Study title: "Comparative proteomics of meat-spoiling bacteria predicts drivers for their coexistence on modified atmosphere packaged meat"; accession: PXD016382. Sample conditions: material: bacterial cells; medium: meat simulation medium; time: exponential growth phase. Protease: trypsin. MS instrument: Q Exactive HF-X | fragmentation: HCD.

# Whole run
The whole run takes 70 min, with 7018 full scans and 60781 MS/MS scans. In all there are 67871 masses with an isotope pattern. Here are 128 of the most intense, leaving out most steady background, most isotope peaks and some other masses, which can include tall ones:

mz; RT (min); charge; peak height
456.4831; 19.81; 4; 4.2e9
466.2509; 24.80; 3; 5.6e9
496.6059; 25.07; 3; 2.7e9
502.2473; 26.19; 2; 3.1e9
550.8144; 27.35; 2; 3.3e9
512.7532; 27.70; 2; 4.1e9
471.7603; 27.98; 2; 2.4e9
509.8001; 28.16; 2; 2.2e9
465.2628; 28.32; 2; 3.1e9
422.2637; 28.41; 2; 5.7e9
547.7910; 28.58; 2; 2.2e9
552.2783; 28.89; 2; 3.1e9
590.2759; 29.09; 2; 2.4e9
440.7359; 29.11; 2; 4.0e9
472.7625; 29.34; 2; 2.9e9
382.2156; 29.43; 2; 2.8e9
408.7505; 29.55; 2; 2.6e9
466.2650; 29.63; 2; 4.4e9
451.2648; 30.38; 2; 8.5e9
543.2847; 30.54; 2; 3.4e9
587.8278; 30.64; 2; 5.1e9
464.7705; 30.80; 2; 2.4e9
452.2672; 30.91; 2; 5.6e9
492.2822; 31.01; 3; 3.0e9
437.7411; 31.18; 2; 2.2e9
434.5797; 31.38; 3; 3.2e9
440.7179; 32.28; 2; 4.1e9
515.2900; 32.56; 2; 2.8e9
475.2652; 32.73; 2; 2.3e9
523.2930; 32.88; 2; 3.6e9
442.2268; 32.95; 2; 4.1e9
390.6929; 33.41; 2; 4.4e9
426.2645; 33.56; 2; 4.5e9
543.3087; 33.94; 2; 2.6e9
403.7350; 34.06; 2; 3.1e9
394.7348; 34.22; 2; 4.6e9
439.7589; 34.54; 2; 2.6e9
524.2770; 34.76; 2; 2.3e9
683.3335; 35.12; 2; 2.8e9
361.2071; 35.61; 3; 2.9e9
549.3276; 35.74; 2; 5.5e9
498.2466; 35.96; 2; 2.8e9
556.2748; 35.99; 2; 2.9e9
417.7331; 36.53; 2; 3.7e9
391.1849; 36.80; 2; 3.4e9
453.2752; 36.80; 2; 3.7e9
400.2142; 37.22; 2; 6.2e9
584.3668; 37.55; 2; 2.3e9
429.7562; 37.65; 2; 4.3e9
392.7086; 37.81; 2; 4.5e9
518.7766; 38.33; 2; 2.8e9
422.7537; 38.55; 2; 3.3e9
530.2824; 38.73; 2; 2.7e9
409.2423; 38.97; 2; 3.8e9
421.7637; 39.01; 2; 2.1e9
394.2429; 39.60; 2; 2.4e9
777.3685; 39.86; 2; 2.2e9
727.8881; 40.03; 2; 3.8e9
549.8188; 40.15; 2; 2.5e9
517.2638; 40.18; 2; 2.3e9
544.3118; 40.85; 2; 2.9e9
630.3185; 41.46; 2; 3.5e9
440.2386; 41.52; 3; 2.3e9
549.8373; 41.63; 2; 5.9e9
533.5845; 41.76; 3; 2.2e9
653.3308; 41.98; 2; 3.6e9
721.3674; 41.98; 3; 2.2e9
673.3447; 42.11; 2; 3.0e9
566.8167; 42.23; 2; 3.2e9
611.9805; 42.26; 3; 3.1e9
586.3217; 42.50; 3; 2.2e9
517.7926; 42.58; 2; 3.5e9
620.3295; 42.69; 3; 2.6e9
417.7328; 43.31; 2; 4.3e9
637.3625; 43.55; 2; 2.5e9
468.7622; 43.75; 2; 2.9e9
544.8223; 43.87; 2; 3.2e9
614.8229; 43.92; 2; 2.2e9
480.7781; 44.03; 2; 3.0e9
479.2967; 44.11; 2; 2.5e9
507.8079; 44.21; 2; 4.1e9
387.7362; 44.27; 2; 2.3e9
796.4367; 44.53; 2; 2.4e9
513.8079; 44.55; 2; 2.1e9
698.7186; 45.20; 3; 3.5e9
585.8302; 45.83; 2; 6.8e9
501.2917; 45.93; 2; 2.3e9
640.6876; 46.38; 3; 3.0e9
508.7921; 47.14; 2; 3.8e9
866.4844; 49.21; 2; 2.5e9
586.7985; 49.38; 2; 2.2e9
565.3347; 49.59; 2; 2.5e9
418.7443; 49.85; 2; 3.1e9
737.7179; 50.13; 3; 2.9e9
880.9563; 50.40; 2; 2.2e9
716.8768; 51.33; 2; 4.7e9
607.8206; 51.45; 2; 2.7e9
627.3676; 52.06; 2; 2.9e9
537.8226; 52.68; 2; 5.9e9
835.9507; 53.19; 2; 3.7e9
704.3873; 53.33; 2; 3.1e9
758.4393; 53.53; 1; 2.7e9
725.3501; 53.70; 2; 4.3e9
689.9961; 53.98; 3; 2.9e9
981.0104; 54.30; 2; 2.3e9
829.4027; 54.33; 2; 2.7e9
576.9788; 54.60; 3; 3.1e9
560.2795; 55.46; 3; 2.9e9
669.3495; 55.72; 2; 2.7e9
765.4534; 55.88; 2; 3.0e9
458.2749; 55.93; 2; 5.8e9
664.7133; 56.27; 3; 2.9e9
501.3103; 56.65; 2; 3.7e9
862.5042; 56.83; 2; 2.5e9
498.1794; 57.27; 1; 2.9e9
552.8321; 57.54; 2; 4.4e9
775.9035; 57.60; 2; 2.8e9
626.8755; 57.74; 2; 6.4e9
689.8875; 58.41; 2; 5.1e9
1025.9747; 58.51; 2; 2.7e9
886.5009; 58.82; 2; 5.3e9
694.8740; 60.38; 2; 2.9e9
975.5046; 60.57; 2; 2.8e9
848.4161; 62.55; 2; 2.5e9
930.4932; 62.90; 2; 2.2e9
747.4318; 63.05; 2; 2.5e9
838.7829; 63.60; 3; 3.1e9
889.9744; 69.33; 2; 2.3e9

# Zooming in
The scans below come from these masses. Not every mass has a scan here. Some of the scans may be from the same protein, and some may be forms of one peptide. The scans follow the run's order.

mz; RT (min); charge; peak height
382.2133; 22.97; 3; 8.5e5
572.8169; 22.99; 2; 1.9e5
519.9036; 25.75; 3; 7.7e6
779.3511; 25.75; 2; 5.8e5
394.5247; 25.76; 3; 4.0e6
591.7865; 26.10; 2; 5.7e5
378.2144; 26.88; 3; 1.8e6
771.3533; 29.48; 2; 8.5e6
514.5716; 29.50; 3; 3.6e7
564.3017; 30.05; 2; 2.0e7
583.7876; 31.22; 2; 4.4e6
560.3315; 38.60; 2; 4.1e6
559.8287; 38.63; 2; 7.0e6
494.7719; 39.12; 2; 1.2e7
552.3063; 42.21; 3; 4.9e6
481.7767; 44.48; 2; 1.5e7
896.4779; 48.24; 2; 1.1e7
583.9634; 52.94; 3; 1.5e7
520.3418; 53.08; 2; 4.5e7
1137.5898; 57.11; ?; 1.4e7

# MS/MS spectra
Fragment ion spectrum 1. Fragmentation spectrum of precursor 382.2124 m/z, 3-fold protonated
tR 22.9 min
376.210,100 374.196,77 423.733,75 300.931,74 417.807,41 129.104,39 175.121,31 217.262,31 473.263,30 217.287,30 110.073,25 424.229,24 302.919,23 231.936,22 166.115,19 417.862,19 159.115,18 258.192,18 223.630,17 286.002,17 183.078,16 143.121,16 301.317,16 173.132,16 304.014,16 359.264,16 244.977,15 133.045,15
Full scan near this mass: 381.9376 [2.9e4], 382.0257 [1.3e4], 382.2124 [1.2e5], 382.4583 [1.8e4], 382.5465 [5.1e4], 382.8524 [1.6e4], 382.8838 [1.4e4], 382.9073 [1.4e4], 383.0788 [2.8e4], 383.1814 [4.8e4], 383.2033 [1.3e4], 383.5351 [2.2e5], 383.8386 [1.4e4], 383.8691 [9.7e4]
What each peak is:
p-H2O³⁺ 376.21
y6²⁺ 374.20
y7²⁺ 423.73
y1 175.12
y8²⁺ 473.26
y2²⁺ 166.12
y3²⁺ 223.63
b2-NH3 183.08
Leading candidate: QAVVATEDRR [98%]
Source protein: Penicillin-binding protein (KII88_04440, A0AB35FZD1)

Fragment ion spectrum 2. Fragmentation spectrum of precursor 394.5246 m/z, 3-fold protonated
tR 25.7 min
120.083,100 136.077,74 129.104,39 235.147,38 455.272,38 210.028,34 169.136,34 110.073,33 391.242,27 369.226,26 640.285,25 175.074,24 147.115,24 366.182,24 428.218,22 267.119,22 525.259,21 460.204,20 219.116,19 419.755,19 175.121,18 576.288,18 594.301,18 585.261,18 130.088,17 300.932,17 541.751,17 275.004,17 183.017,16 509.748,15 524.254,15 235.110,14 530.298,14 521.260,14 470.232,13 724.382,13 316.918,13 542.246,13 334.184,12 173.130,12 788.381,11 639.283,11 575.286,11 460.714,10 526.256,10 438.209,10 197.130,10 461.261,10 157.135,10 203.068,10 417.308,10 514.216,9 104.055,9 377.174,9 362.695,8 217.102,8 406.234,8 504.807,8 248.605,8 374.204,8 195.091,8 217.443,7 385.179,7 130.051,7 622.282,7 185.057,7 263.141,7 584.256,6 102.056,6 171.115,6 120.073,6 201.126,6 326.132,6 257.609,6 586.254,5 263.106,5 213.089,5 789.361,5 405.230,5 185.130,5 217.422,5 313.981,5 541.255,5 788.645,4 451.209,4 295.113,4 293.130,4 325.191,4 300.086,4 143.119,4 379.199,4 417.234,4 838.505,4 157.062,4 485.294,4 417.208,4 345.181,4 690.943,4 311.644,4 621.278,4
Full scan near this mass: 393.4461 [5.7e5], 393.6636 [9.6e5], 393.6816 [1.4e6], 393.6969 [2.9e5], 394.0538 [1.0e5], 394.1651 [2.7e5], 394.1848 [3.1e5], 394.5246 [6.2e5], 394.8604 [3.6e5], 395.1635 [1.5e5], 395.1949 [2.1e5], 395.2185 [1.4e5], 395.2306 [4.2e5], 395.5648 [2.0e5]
What each peak is:
Imm-Y 136.08
y1-H2O 129.10
a2 235.15
Imm-H 110.07
y1 147.12
y7²⁺ 366.18
y9-CH4SO²⁺ 428.22
y9²⁺ 460.20
y6-H2O 576.29
y6 594.30
y1-NH3 130.09
y10²⁺ 541.75
y10-CH4SO²⁺ 509.75
y6-CH4SO 530.30
y8-CH4SO 724.38
y7-CH4SO²⁺ 334.18
y8 788.38
y4 438.21
Imm-M 104.06
b2 263.14
int(MGH) 326.13
b4 451.21
Leading candidate: VYMGHGVSGM[Oxidation]K [99%]
Source protein: Penicillin-binding protein (KII88_04440, A0AB35FZD1)

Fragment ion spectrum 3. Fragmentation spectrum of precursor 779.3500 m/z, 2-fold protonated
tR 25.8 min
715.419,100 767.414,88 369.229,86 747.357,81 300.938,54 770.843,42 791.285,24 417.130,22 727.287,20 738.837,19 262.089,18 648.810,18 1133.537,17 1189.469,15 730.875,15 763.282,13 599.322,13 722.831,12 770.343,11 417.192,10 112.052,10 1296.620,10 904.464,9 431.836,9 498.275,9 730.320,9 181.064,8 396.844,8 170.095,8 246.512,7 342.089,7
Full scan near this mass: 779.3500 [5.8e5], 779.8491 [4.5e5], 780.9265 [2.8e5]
What each peak is:
y7 767.41
y3 369.23
p-NH3²⁺ 770.84
b6 791.29
b6-CH4SO 727.29
b2 262.09
y11²⁺ 648.81
y10 1133.54
b10 1189.47
y5 599.32
p-H2O²⁺ 770.34
y11 1296.62
y8 904.46
y4 498.28
Leading candidate: NM[Oxidation]YDNHPATEPPR [99%]
Source protein: Penicillin-binding protein (KII88_04440, A0AB35FZD1)

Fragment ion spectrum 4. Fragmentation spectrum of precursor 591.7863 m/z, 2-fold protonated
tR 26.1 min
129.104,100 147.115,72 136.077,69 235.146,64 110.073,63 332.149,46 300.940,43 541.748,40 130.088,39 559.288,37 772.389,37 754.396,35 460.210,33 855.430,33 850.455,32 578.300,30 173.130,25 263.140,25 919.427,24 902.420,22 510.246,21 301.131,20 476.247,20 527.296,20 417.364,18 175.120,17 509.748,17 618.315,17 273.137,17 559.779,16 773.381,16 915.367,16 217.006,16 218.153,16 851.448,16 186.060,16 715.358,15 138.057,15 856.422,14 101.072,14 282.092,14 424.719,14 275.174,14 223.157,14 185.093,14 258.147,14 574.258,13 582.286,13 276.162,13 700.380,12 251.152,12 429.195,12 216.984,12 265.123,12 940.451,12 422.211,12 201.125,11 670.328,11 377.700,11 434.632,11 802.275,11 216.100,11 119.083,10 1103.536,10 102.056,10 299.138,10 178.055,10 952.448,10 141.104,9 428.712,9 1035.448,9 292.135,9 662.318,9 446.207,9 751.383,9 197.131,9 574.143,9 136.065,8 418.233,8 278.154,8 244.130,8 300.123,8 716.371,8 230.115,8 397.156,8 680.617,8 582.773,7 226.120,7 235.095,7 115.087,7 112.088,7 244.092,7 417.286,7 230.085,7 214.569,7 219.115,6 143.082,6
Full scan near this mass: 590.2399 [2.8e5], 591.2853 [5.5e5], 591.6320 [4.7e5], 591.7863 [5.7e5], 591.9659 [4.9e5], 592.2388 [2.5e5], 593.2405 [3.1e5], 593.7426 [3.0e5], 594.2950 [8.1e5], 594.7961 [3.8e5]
What each peak is:
y1-H2O 129.10
y1 147.12
Imm-Y 136.08
a2 235.15
Imm-H 110.07
y10²⁺ 541.75
y1-NH3 130.09
y8 772.39
y9²⁺ 460.21
y6 578.30
b2 263.14
y9 919.43
y10-CH4SO²⁺ 13C 510.25
y10-CH4SO²⁺ 509.75
y7 715.36
p-H2O²⁺ 582.29
y4 422.21
b10 1035.45
y2 278.15
int(GVS) 244.13
p-NH3²⁺ 582.77
int(GVS-H2O) 226.12
Leading candidate: VYM[Oxidation]GHGVSGMK at M+1 [99%]
Source protein: Penicillin-binding protein (KII88_04440, A0AB35FZD1)

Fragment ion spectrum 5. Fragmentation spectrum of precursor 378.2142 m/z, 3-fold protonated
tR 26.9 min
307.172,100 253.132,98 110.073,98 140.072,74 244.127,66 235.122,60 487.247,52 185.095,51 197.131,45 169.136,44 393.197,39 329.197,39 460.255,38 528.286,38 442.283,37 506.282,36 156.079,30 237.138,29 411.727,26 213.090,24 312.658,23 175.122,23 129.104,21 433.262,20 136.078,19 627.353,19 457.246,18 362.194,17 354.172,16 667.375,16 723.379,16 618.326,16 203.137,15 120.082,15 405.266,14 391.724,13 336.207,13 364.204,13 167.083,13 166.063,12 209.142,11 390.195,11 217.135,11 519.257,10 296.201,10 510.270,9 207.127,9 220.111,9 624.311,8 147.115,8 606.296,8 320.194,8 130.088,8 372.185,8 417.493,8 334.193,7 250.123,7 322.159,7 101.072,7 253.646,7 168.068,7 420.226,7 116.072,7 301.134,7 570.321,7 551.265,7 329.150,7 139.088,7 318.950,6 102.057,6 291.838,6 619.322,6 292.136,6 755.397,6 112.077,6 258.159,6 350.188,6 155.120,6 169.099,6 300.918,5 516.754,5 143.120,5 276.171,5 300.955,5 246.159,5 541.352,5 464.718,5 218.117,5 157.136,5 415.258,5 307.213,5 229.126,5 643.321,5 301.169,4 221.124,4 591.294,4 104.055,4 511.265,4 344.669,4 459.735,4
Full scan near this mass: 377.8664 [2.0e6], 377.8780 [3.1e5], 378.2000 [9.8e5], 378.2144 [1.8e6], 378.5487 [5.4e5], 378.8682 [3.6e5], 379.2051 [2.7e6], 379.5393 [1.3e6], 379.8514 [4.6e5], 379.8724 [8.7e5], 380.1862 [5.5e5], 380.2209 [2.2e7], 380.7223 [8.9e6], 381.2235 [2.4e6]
What each peak is:
y3 393.20
y3-CH4SO 329.20
b5 528.29
y4-CH4SO 442.28
y4 506.28
y1 175.12
b6 627.35
b4 457.25
b5-H2O 510.27
y2 322.16
Imm-Q 101.07
y4²⁺ 253.65
Imm-E 102.06
y2-CH4SO 258.16
y5-CH4SO 541.35
b4²⁺ 229.13
Imm-M 104.06
b5-NH3 511.27
Leading candidate: KAQEAVLAM[Oxidation]R [90%]
Source protein: Penicillin-binding protein (KII88_04440, A0AB35FZD1)

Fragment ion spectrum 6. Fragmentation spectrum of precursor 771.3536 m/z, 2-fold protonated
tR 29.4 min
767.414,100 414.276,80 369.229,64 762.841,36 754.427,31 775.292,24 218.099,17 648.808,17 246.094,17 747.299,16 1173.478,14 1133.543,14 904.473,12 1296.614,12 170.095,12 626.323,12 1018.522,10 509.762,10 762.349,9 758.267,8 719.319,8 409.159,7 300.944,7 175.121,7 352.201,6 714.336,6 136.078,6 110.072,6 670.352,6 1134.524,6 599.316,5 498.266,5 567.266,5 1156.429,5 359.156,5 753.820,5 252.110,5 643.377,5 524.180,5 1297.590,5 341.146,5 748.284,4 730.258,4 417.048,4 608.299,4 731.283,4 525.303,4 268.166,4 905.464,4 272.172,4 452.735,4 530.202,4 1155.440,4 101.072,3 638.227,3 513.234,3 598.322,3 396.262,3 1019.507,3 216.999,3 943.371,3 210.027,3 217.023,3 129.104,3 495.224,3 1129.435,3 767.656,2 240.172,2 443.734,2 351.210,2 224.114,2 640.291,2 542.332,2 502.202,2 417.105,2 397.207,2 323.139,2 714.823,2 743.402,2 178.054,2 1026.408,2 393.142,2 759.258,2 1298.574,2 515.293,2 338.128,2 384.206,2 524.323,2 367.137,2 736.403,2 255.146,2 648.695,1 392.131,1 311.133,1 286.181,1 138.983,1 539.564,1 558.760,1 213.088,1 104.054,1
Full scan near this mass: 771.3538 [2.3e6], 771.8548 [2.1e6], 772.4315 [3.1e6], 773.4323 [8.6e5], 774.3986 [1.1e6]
Against scan 3, the neutral mass is about 15.99 Da lighter. Shared peaks include scan 3's y3, y4, y5, y7, y8, y10, y11 and y11²⁺. Shifted by that mass: scan 3's b2 to 246.09, b6 to 775.29, b10 to 1173.48.
What each peak is:
y7 767.41
y3 369.23
p-NH3²⁺ 762.84
b6 775.29
a2 218.10
y11²⁺ 648.81
b2 246.09
a6 747.30
b10 1173.48
y10 1133.54
y8 904.47
y11 1296.61
y9 1018.52
y9²⁺ 509.76
p-H2O²⁺ 762.35
b6-NH3 758.27
b3 409.16
y1 175.12
y3-NH3 352.20
y12²⁺ 714.34
Imm-Y 136.08
Imm-H 110.07
y6 670.35
y5 599.32
y4 498.27
y10²⁺ 567.27
b10-NH3 1156.43
int(NH) 252.11
b4 524.18
y2 272.17
y8²⁺ 452.74
int(YDNH) 530.20
b10-H2O 1155.44
b5 638.23
b8 943.37
y8-H2O²⁺ 443.73
int(NH-CO) 224.11
y11-NH3²⁺ 640.29
b9-H2O 1026.41
int(YDN) 393.14
y7²⁺ 384.21
int(DNH) 367.14
y2-NH3 255.15
b3-NH3 392.13
y10-NH3²⁺ 558.76
Imm-M 104.05
Leading candidate: NMYDNHPATEPPR [99%]
Source protein: Penicillin-binding protein (KII88_04440, A0AB35FZD1)

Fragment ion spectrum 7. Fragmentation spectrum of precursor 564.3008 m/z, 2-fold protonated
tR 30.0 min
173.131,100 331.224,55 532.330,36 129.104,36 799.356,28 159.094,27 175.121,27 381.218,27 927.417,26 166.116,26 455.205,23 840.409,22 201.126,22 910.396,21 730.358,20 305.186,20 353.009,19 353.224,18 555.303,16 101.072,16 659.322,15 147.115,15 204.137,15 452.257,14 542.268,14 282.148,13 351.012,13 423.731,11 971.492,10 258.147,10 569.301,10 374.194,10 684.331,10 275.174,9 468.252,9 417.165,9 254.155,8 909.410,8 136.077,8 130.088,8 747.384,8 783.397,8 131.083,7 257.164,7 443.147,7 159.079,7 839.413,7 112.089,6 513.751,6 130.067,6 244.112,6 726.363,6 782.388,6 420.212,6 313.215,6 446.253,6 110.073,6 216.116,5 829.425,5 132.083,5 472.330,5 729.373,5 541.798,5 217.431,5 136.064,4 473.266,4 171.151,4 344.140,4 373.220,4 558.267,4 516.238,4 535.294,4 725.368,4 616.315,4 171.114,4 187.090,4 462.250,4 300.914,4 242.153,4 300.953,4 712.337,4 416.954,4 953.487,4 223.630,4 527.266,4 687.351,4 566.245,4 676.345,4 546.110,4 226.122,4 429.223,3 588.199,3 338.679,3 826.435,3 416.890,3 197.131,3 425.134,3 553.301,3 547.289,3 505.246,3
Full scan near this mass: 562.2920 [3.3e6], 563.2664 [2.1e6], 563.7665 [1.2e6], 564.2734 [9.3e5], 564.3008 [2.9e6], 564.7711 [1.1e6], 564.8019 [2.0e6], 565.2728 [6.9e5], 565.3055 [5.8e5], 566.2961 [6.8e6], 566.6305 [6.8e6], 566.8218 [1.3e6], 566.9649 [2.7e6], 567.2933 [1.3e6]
Compared with scan 1, this peptide measures about 17.03 Da lighter. Recurring here: that scan's y1, y6²⁺, y7²⁺ and y8²⁺.
What each peak is:
y2 331.22
y1 175.12
b4 381.22
y6-NH3 730.36
a4 353.22
Imm-Q 101.07
y5-NH3 659.32
b5 452.26
b3 282.15
y7²⁺ 423.73
y6²⁺ 374.19
int(ATED) 417.17
a3 254.16
y6 747.38
Imm-R-NH3 112.09
y2-H2O 313.22
y3 446.25
y7-NH3 829.43
y6-H2O 729.37
y8²⁺ 473.27
y4-NH3 558.27
b6-H2O 535.29
b9 953.49
y5 676.35
y3-NH3 429.22
y5²⁺ 338.68
b6 553.30
Leading candidate: [Gln->pyro-Glu]-QAVVATEDRR [99%]
Source protein: Penicillin-binding protein (KII88_04440, A0AB35FZD1)

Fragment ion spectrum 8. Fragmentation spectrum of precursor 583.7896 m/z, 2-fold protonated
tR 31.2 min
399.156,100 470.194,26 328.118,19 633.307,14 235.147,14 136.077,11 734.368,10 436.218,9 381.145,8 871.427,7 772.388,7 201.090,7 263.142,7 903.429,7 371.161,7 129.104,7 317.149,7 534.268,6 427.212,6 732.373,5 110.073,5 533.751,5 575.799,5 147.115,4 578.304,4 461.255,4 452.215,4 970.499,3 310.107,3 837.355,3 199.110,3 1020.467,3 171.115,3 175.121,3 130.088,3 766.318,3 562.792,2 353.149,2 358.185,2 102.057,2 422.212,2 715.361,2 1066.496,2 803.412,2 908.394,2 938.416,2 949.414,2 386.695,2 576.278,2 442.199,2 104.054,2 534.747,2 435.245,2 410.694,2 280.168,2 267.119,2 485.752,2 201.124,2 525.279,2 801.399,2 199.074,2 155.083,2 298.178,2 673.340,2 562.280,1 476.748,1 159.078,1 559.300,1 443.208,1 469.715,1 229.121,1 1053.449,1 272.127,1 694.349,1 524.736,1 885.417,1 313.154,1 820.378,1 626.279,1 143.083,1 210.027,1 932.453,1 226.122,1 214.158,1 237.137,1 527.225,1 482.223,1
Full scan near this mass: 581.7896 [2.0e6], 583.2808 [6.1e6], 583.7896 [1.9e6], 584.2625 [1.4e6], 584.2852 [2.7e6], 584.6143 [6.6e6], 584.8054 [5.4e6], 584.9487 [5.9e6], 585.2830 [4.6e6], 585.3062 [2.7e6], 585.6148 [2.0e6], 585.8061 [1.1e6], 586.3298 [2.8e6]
What each peak is:
a2 235.15
Imm-Y 136.08
y8 772.39
b2 263.14
y9 903.43
y1-H2O 129.10
Imm-H 110.07
y10²⁺ 533.75
y1 147.12
y6 578.30
y9²⁺ 452.22
y1-NH3 130.09
y7²⁺ 358.19
y4 422.21
y7 715.36
y10 1066.50
y8²⁺ 386.70
Imm-M 104.05
y9-H2O²⁺ 443.21
y9-H2O 885.42
Leading candidate: VYMGHGVSGMK at M+1 [99%]
Source protein: Penicillin-binding protein (KII88_04440, A0AB35FZD1)

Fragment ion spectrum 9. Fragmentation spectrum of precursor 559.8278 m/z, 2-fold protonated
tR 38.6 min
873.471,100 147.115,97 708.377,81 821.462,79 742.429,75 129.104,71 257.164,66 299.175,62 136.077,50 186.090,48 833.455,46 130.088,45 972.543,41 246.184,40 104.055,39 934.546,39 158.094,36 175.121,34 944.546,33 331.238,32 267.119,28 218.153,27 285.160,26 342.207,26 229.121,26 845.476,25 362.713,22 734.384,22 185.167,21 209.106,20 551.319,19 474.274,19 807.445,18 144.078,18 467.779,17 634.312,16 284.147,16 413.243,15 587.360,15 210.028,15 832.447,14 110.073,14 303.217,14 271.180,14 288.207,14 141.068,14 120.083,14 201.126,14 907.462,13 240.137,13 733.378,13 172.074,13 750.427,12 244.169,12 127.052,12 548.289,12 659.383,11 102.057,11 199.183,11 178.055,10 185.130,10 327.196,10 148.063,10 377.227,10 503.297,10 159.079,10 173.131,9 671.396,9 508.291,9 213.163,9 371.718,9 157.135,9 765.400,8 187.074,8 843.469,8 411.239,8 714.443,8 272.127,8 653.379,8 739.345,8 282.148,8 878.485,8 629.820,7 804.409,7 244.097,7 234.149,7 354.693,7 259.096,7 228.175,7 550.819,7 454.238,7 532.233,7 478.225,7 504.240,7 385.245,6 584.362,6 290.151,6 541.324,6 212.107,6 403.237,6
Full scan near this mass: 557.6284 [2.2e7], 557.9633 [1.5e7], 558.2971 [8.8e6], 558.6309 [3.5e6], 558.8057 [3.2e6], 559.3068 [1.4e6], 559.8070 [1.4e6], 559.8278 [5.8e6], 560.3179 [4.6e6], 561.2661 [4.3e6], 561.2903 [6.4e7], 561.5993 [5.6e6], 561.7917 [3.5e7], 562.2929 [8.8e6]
What each peak is:
b8 873.47
y1 147.12
b7 742.43
y1-H2O 129.10
y1-NH3 130.09
b9 972.54
y2 246.18
Imm-M 104.06
a9 944.55
a8 845.48
b7-H2O²⁺ 362.71
p-NH3²⁺ 551.32
b6-H2O²⁺ 327.20
y3 377.23
b6 671.40
b7²⁺ 371.72
b6-H2O 653.38
y2-H2O 228.18
p-H2O²⁺ 550.82
b5 584.36
Leading candidate: RNTVLSAMVK [99%]
Source protein: Penicillin-binding protein (KII88_04440, A0AB35FZD1)
Probably mixed in: NALIFEEKR (2+, m/z 560.32): y1 175.12, b2 186.09, b3 299.18, y2 303.22, y5 708.38, y6 821.46, y7 934.55

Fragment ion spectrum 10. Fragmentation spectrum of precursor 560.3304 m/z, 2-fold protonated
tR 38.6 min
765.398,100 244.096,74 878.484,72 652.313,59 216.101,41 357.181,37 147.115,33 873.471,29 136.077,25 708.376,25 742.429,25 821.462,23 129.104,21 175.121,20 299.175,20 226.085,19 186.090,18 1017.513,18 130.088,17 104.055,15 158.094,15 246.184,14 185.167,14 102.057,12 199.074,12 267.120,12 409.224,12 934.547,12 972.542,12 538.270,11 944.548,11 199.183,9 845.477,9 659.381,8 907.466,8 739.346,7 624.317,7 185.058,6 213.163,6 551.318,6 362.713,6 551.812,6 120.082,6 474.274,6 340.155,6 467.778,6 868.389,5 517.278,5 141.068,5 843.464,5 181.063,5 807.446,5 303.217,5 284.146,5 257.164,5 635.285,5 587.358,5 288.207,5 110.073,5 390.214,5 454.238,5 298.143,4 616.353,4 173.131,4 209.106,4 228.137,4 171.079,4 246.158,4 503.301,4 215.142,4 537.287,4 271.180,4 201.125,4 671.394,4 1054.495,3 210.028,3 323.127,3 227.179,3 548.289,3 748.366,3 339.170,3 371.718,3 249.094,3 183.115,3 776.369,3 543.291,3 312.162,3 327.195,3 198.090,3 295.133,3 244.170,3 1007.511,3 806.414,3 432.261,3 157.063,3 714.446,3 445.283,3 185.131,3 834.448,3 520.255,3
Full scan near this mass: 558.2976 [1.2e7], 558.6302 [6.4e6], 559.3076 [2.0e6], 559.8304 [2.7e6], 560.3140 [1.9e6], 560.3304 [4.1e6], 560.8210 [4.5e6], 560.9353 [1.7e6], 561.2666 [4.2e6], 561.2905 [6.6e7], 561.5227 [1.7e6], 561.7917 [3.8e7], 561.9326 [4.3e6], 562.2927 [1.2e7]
What each peak is:
y1 147.12
b8 873.47
b7 742.43
y1-H2O 129.10
y1-NH3 130.09
Imm-M 104.06
y2 246.18
b9 972.54
a9 944.55
a8 845.48
p-NH3²⁺ 551.32
b7-H2O²⁺ 362.71
b6 671.39
b7²⁺ 371.72
b6-H2O²⁺ 327.20
Leading candidate: RNTVLSAMVK at M+1 [35%]
Source protein: Penicillin-binding protein (KII88_04440, A0AB35FZD1), if the peptide is right

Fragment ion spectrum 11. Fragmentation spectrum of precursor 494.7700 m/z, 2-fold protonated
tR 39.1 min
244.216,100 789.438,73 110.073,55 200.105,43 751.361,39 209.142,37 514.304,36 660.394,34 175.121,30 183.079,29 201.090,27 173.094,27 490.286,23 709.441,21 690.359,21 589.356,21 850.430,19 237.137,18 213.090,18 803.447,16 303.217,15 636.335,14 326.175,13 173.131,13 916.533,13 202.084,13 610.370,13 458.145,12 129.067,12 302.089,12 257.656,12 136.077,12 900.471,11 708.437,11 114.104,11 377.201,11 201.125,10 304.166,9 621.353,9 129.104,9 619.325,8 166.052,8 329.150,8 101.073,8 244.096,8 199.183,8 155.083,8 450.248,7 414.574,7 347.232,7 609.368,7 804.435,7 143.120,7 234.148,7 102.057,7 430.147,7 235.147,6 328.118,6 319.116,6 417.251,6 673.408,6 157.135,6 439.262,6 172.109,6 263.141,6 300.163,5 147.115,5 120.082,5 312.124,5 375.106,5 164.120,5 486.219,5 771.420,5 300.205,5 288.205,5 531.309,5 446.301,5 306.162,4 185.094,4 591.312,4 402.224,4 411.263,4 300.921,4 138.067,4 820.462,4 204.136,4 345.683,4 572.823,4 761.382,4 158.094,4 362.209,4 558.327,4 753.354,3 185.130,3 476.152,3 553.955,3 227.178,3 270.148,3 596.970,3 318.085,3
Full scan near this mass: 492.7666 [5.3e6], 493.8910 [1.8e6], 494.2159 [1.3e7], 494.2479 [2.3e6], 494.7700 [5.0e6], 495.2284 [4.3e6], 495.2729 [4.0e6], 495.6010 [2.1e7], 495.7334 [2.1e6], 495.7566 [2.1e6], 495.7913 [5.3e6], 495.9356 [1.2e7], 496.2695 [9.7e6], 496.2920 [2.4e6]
What each peak is:
y7 789.44
b2 200.11
y6 660.39
y1 175.12
b2-NH3 183.08
y4 490.29
y5 589.36
y8-NH3 900.47
y3 377.20
b3 329.15
Imm-Q 101.07
y8-H2O²⁺ 450.25
Imm-E 102.06
a2 172.11
b3-NH3 312.12
y2 306.16
y1-NH3 158.09
Leading candidate: AQEAVLAMR [90%]
Source protein: Penicillin-binding protein (KII88_04440, A0AB35FZD1)

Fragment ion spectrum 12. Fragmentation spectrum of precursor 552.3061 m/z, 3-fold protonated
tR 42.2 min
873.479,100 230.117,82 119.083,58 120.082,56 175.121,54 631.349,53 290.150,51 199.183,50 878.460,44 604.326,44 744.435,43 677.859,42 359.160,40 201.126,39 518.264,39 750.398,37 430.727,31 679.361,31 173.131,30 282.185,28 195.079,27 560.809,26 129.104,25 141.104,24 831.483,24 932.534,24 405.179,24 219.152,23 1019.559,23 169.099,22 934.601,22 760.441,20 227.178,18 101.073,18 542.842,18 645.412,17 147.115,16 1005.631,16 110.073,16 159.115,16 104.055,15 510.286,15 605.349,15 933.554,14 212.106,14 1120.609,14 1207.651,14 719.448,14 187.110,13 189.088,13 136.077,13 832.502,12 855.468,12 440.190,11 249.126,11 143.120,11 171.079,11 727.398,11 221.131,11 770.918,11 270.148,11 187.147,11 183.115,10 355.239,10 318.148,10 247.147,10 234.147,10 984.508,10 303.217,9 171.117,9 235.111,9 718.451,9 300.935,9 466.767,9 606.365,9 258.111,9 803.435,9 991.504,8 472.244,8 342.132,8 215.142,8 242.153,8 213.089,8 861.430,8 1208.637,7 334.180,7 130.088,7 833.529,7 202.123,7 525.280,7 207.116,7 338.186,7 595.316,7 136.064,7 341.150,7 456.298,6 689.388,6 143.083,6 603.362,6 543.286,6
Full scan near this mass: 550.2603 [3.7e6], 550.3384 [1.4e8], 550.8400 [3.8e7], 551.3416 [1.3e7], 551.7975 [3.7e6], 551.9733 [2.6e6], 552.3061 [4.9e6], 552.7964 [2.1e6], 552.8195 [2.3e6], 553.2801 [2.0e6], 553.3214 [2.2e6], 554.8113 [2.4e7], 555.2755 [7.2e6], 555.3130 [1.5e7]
What each peak is:
Imm-F 120.08
y1 175.12
y11²⁺ 604.33
y12²⁺ 677.86
b2 201.13
a2 173.13
b3-H2O 282.19
y10²⁺ 560.81
y7 831.48
y8 932.53
y9 1019.56
y6 760.44
Imm-Q 101.07
y5 645.41
y9²⁺ 510.29
y10 1120.61
y11 1207.65
y13²⁺ 727.40
y14²⁺ 770.92
b2-H2O 183.12
y2 303.22
y8²⁺ 466.77
int(SVF) 334.18
y11-H2O²⁺ 595.32
Leading candidate: LSVFSTSTADQTIKR at M+1 [99%]
Source protein: Penicillin-binding protein (KII88_04440, A0AB35FZD1)

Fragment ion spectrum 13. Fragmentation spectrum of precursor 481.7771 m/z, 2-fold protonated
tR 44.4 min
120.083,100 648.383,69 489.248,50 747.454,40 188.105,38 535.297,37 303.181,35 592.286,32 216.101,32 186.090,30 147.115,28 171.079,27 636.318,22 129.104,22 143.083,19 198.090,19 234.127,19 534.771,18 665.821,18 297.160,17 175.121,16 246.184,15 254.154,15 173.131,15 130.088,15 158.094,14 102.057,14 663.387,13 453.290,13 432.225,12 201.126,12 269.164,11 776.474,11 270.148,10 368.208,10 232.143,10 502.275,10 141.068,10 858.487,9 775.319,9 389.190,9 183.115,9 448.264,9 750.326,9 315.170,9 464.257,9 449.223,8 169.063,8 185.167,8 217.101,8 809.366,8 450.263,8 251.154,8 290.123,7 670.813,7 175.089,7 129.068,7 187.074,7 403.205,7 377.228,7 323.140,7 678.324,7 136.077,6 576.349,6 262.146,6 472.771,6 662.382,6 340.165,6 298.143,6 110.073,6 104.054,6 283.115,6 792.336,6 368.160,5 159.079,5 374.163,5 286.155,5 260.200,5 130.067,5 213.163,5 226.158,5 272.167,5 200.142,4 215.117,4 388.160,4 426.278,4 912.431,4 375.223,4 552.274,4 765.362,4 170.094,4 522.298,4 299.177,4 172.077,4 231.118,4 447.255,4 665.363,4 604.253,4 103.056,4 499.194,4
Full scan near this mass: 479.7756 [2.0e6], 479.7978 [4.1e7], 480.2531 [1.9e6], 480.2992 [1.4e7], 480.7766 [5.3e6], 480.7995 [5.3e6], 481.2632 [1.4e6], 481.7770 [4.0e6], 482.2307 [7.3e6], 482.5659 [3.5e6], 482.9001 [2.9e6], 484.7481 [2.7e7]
Compared with scan 9, this peptide measures about 156.10 Da lighter. The peaks in common include that scan's y1, y2 and y3.
What each peak is:
y6 648.38
y7 747.45
a2 188.11
y5 535.30
b2 216.10
y1 147.12
y1-H2O 129.10
b2-H2O 198.09
b3-H2O 297.16
y2 246.18
y1-NH3 130.09
int(SAMV) 389.19
y4 448.26
b3 315.17
int(SAM) 290.12
int(LSAM) 403.21
y3 377.23
p-H2O²⁺ 472.77
b3-NH3 298.14
Imm-M 104.05
Leading candidate: NTVLSAMVK [99%]
Source protein: Penicillin-binding protein (KII88_04440, A0AB35FZD1)

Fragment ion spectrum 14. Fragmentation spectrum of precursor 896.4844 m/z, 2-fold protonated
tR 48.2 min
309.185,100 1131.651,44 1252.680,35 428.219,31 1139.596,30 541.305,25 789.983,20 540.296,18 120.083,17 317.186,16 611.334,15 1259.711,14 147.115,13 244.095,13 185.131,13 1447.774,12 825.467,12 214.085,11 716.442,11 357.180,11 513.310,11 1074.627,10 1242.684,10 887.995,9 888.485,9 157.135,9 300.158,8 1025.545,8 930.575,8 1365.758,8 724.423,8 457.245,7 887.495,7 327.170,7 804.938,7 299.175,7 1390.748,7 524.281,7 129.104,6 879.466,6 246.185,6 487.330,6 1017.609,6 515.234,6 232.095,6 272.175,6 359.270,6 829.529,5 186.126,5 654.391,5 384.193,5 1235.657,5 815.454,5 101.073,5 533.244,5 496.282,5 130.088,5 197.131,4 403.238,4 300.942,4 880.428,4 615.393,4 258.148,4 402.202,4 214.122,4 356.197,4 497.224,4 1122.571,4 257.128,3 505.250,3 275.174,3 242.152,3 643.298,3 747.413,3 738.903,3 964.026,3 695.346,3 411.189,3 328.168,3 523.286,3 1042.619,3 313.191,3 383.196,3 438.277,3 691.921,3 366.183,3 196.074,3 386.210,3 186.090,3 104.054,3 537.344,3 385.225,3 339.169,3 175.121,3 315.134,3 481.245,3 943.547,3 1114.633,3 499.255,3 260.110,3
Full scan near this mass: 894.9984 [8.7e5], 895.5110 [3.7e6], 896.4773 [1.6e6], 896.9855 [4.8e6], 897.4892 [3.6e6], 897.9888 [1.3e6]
What each peak is:
y11 1131.65
y12 1259.71
y1 147.12
y14 1447.77
b3-H2O 214.09
y6 716.44
y10 1074.63
y12-NH3 1242.68
y8 930.58
b4-H2O 327.17
y13 1390.75
y1-H2O 129.10
y2 246.19
y4 487.33
y9 1017.61
b6-H2O 515.23
b3 232.10
y3 359.27
y7 829.53
b5-H2O 384.19
y16-H2O²⁺ 815.45
Imm-Q 101.07
b6 533.24
y1-NH3 130.09
y5 615.39
int(SLG) 258.15
b5 402.20
a6 505.25
b7-H2O 643.30
Imm-M 104.05
y11-NH3 1114.63
Leading candidate: GSSLGMQGGSTLTQQLVK [90%]
Source protein: Penicillin-binding protein (KII88_04440, A0AB35FZD1)
Probably mixed in: ALDQIINEATLAHQQK (2+, m/z 897.00): b2 185.13, y2 275.17, b3 300.16, y3 403.24, b4 428.22, y4 540.30, b5 541.31, y5 611.33, b6 654.39, y6 724.42, y7 825.47, y9 1025.55, y10 1139.60, y11 1252.68, y12 1365.76

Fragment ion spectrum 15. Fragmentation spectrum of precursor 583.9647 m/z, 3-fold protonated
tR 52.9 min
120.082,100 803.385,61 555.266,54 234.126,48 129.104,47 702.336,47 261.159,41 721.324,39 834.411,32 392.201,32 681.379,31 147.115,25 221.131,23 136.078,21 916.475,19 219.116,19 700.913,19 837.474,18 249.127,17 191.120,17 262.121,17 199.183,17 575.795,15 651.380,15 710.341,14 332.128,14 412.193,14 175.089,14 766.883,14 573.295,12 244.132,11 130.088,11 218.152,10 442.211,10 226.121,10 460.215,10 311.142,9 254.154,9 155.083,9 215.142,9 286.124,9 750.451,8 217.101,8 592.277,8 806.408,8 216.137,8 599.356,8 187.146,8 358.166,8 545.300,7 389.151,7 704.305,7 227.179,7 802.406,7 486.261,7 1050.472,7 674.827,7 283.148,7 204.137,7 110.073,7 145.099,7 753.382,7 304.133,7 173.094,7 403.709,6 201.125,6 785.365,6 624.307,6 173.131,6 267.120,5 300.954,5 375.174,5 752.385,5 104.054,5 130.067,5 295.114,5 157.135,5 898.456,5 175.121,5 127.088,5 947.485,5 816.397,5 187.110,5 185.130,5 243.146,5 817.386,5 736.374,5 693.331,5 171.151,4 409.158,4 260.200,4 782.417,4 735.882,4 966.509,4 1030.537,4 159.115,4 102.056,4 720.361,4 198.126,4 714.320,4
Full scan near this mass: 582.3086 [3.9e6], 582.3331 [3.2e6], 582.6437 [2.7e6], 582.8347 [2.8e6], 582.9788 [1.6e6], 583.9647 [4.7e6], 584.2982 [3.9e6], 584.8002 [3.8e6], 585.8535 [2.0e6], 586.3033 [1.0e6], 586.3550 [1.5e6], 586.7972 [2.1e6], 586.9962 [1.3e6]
What each peak is:
Imm-F 120.08
y6 803.39
y4 555.27
a2 234.13
y1-H2O 129.10
y5 702.34
y2 261.16
b6 721.32
b7 834.41
y3 392.20
y1 147.12
int(TF-CO) 221.13
Imm-Y 136.08
y7 916.48
int(TF) 249.13
b2 262.12
int(IL-CO) 199.18
b3-NH3 332.13
int(TFY) 412.19
y2-NH3 244.13
y1-NH3 130.09
int(FY) 311.14
int(LT) 215.14
b5 592.28
int(SK) 216.14
int(LT-CO) 187.15
int(DEI) 358.17
int(IL) 227.18
int(KDEI) 486.26
int(FY-CO) 283.15
int(YM-CO) 267.12
y3-NH3 375.17
Imm-M 104.05
int(YM) 295.11
y7-H2O 898.46
b7-H2O 816.40
y2-H2O 243.15
b7-NH3 817.39
y12-NH3²⁺ 736.37
a6 693.33
int(YMN) 409.16
y12-H2O²⁺ 735.88
b9-H2O 1030.54
Imm-E 102.06
int(SK-H2O) 198.13
Leading candidate: NFSKDEILTFYMNK [99%]
Source protein: Penicillin-binding protein (KII88_04440, A0AB35FZD1)

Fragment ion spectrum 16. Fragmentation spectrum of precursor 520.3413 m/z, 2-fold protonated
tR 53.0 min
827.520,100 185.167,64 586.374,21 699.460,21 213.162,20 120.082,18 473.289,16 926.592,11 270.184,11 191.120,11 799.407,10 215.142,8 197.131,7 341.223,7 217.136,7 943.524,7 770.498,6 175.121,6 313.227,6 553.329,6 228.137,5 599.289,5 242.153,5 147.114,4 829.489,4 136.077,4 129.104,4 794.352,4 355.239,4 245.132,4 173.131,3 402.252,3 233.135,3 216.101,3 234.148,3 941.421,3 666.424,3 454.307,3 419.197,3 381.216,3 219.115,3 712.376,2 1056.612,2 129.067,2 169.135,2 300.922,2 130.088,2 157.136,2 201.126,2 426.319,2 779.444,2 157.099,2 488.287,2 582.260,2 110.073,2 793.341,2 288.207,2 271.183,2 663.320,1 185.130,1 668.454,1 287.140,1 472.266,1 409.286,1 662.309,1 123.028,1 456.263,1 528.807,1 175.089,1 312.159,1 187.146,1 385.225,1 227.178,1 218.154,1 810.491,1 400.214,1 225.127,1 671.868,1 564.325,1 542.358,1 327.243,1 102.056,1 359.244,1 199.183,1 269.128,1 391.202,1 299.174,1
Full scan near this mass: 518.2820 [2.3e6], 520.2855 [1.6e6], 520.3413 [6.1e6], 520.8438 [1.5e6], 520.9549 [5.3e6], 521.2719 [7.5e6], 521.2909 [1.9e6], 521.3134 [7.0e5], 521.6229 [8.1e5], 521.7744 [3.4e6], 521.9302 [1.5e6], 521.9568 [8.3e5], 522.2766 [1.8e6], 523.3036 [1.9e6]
What each peak is:
y8 827.52
a2 185.17
y5 586.37
y6 699.46
b2 213.16
y4 473.29
y9 926.59
b3 270.18
b4 341.22
y7 770.50
y1 175.12
a4 313.23
int(NI) 228.14
int(GAL) 242.15
int(VG-CO) 129.10
int(GALL) 355.24
y3 402.25
b5 454.31
int(GA) 129.07
int(AL-CO) 157.14
int(VG) 157.10
y2 288.21
y2-NH3 271.18
int(AL) 185.13
y4-NH3 456.26
y3-NH3 385.23
int(LL) 227.18
y8-NH3 810.49
int(LL-CO) 199.18
int(LAN) 299.17
Leading candidate: IVGALLANIR [99%]
Source protein: Penicillin-binding protein (KII88_04440, A0AB35FZD1)
Probably mixed in: AFNTAINYLGHALR (3+, m/z 520.95): b2 219.12, y3 359.24, y5 553.33, y8 943.52, y9 1056.61

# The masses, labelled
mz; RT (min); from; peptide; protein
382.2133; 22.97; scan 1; QAVVATEDRR; Penicillin-binding protein (A0AB35FZD1)
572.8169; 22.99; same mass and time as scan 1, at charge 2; QAVVATEDRR; Penicillin-binding protein (A0AB35FZD1)
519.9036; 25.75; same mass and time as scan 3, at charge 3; NM[Oxidation]YDNHPATEPPR; Penicillin-binding protein (A0AB35FZD1)
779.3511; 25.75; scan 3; NM[Oxidation]YDNHPATEPPR; Penicillin-binding protein (A0AB35FZD1)
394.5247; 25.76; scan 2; VYMGHGVSGM[Oxidation]K; Penicillin-binding protein (A0AB35FZD1)
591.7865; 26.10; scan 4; VYM[Oxidation]GHGVSGMK at M+1; Penicillin-binding protein (A0AB35FZD1)
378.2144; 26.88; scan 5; KAQEAVLAM[Oxidation]R; Penicillin-binding protein (A0AB35FZD1)
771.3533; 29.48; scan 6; NMYDNHPATEPPR; Penicillin-binding protein (A0AB35FZD1)
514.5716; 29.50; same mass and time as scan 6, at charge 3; NMYDNHPATEPPR; Penicillin-binding protein (A0AB35FZD1)
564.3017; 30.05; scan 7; [Gln->pyro-Glu]-QAVVATEDRR; Penicillin-binding protein (A0AB35FZD1)
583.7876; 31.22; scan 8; VYMGHGVSGMK at M+1; Penicillin-binding protein (A0AB35FZD1)
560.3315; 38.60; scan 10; RNTVLSAMVK at M+1 (only a guess); Penicillin-binding protein (A0AB35FZD1), if the peptide is right
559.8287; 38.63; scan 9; RNTVLSAMVK; Penicillin-binding protein (A0AB35FZD1)
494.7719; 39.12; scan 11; AQEAVLAMR; Penicillin-binding protein (A0AB35FZD1)
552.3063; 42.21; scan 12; LSVFSTSTADQTIKR at M+1; Penicillin-binding protein (A0AB35FZD1)
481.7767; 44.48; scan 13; NTVLSAMVK; Penicillin-binding protein (A0AB35FZD1)
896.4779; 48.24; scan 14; GSSLGMQGGSTLTQQLVK; Penicillin-binding protein (A0AB35FZD1)
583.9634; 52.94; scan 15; NFSKDEILTFYMNK; Penicillin-binding protein (A0AB35FZD1)
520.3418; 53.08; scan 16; IVGALLANIR; Penicillin-binding protein (A0AB35FZD1)
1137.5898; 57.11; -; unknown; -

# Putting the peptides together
- Scans 1, 2, 3, 4, 5, 6, 7, 8, 9, 11, 12, 13, 14, 15 and 16: 11 peptides of Penicillin-binding protein (KII88_04440, A0AB35FZD1). These scans cover residues 15-27, 122-131, 143-195, 199-223 and 269-278 of its 722 residues. Scan 10 may belong here too.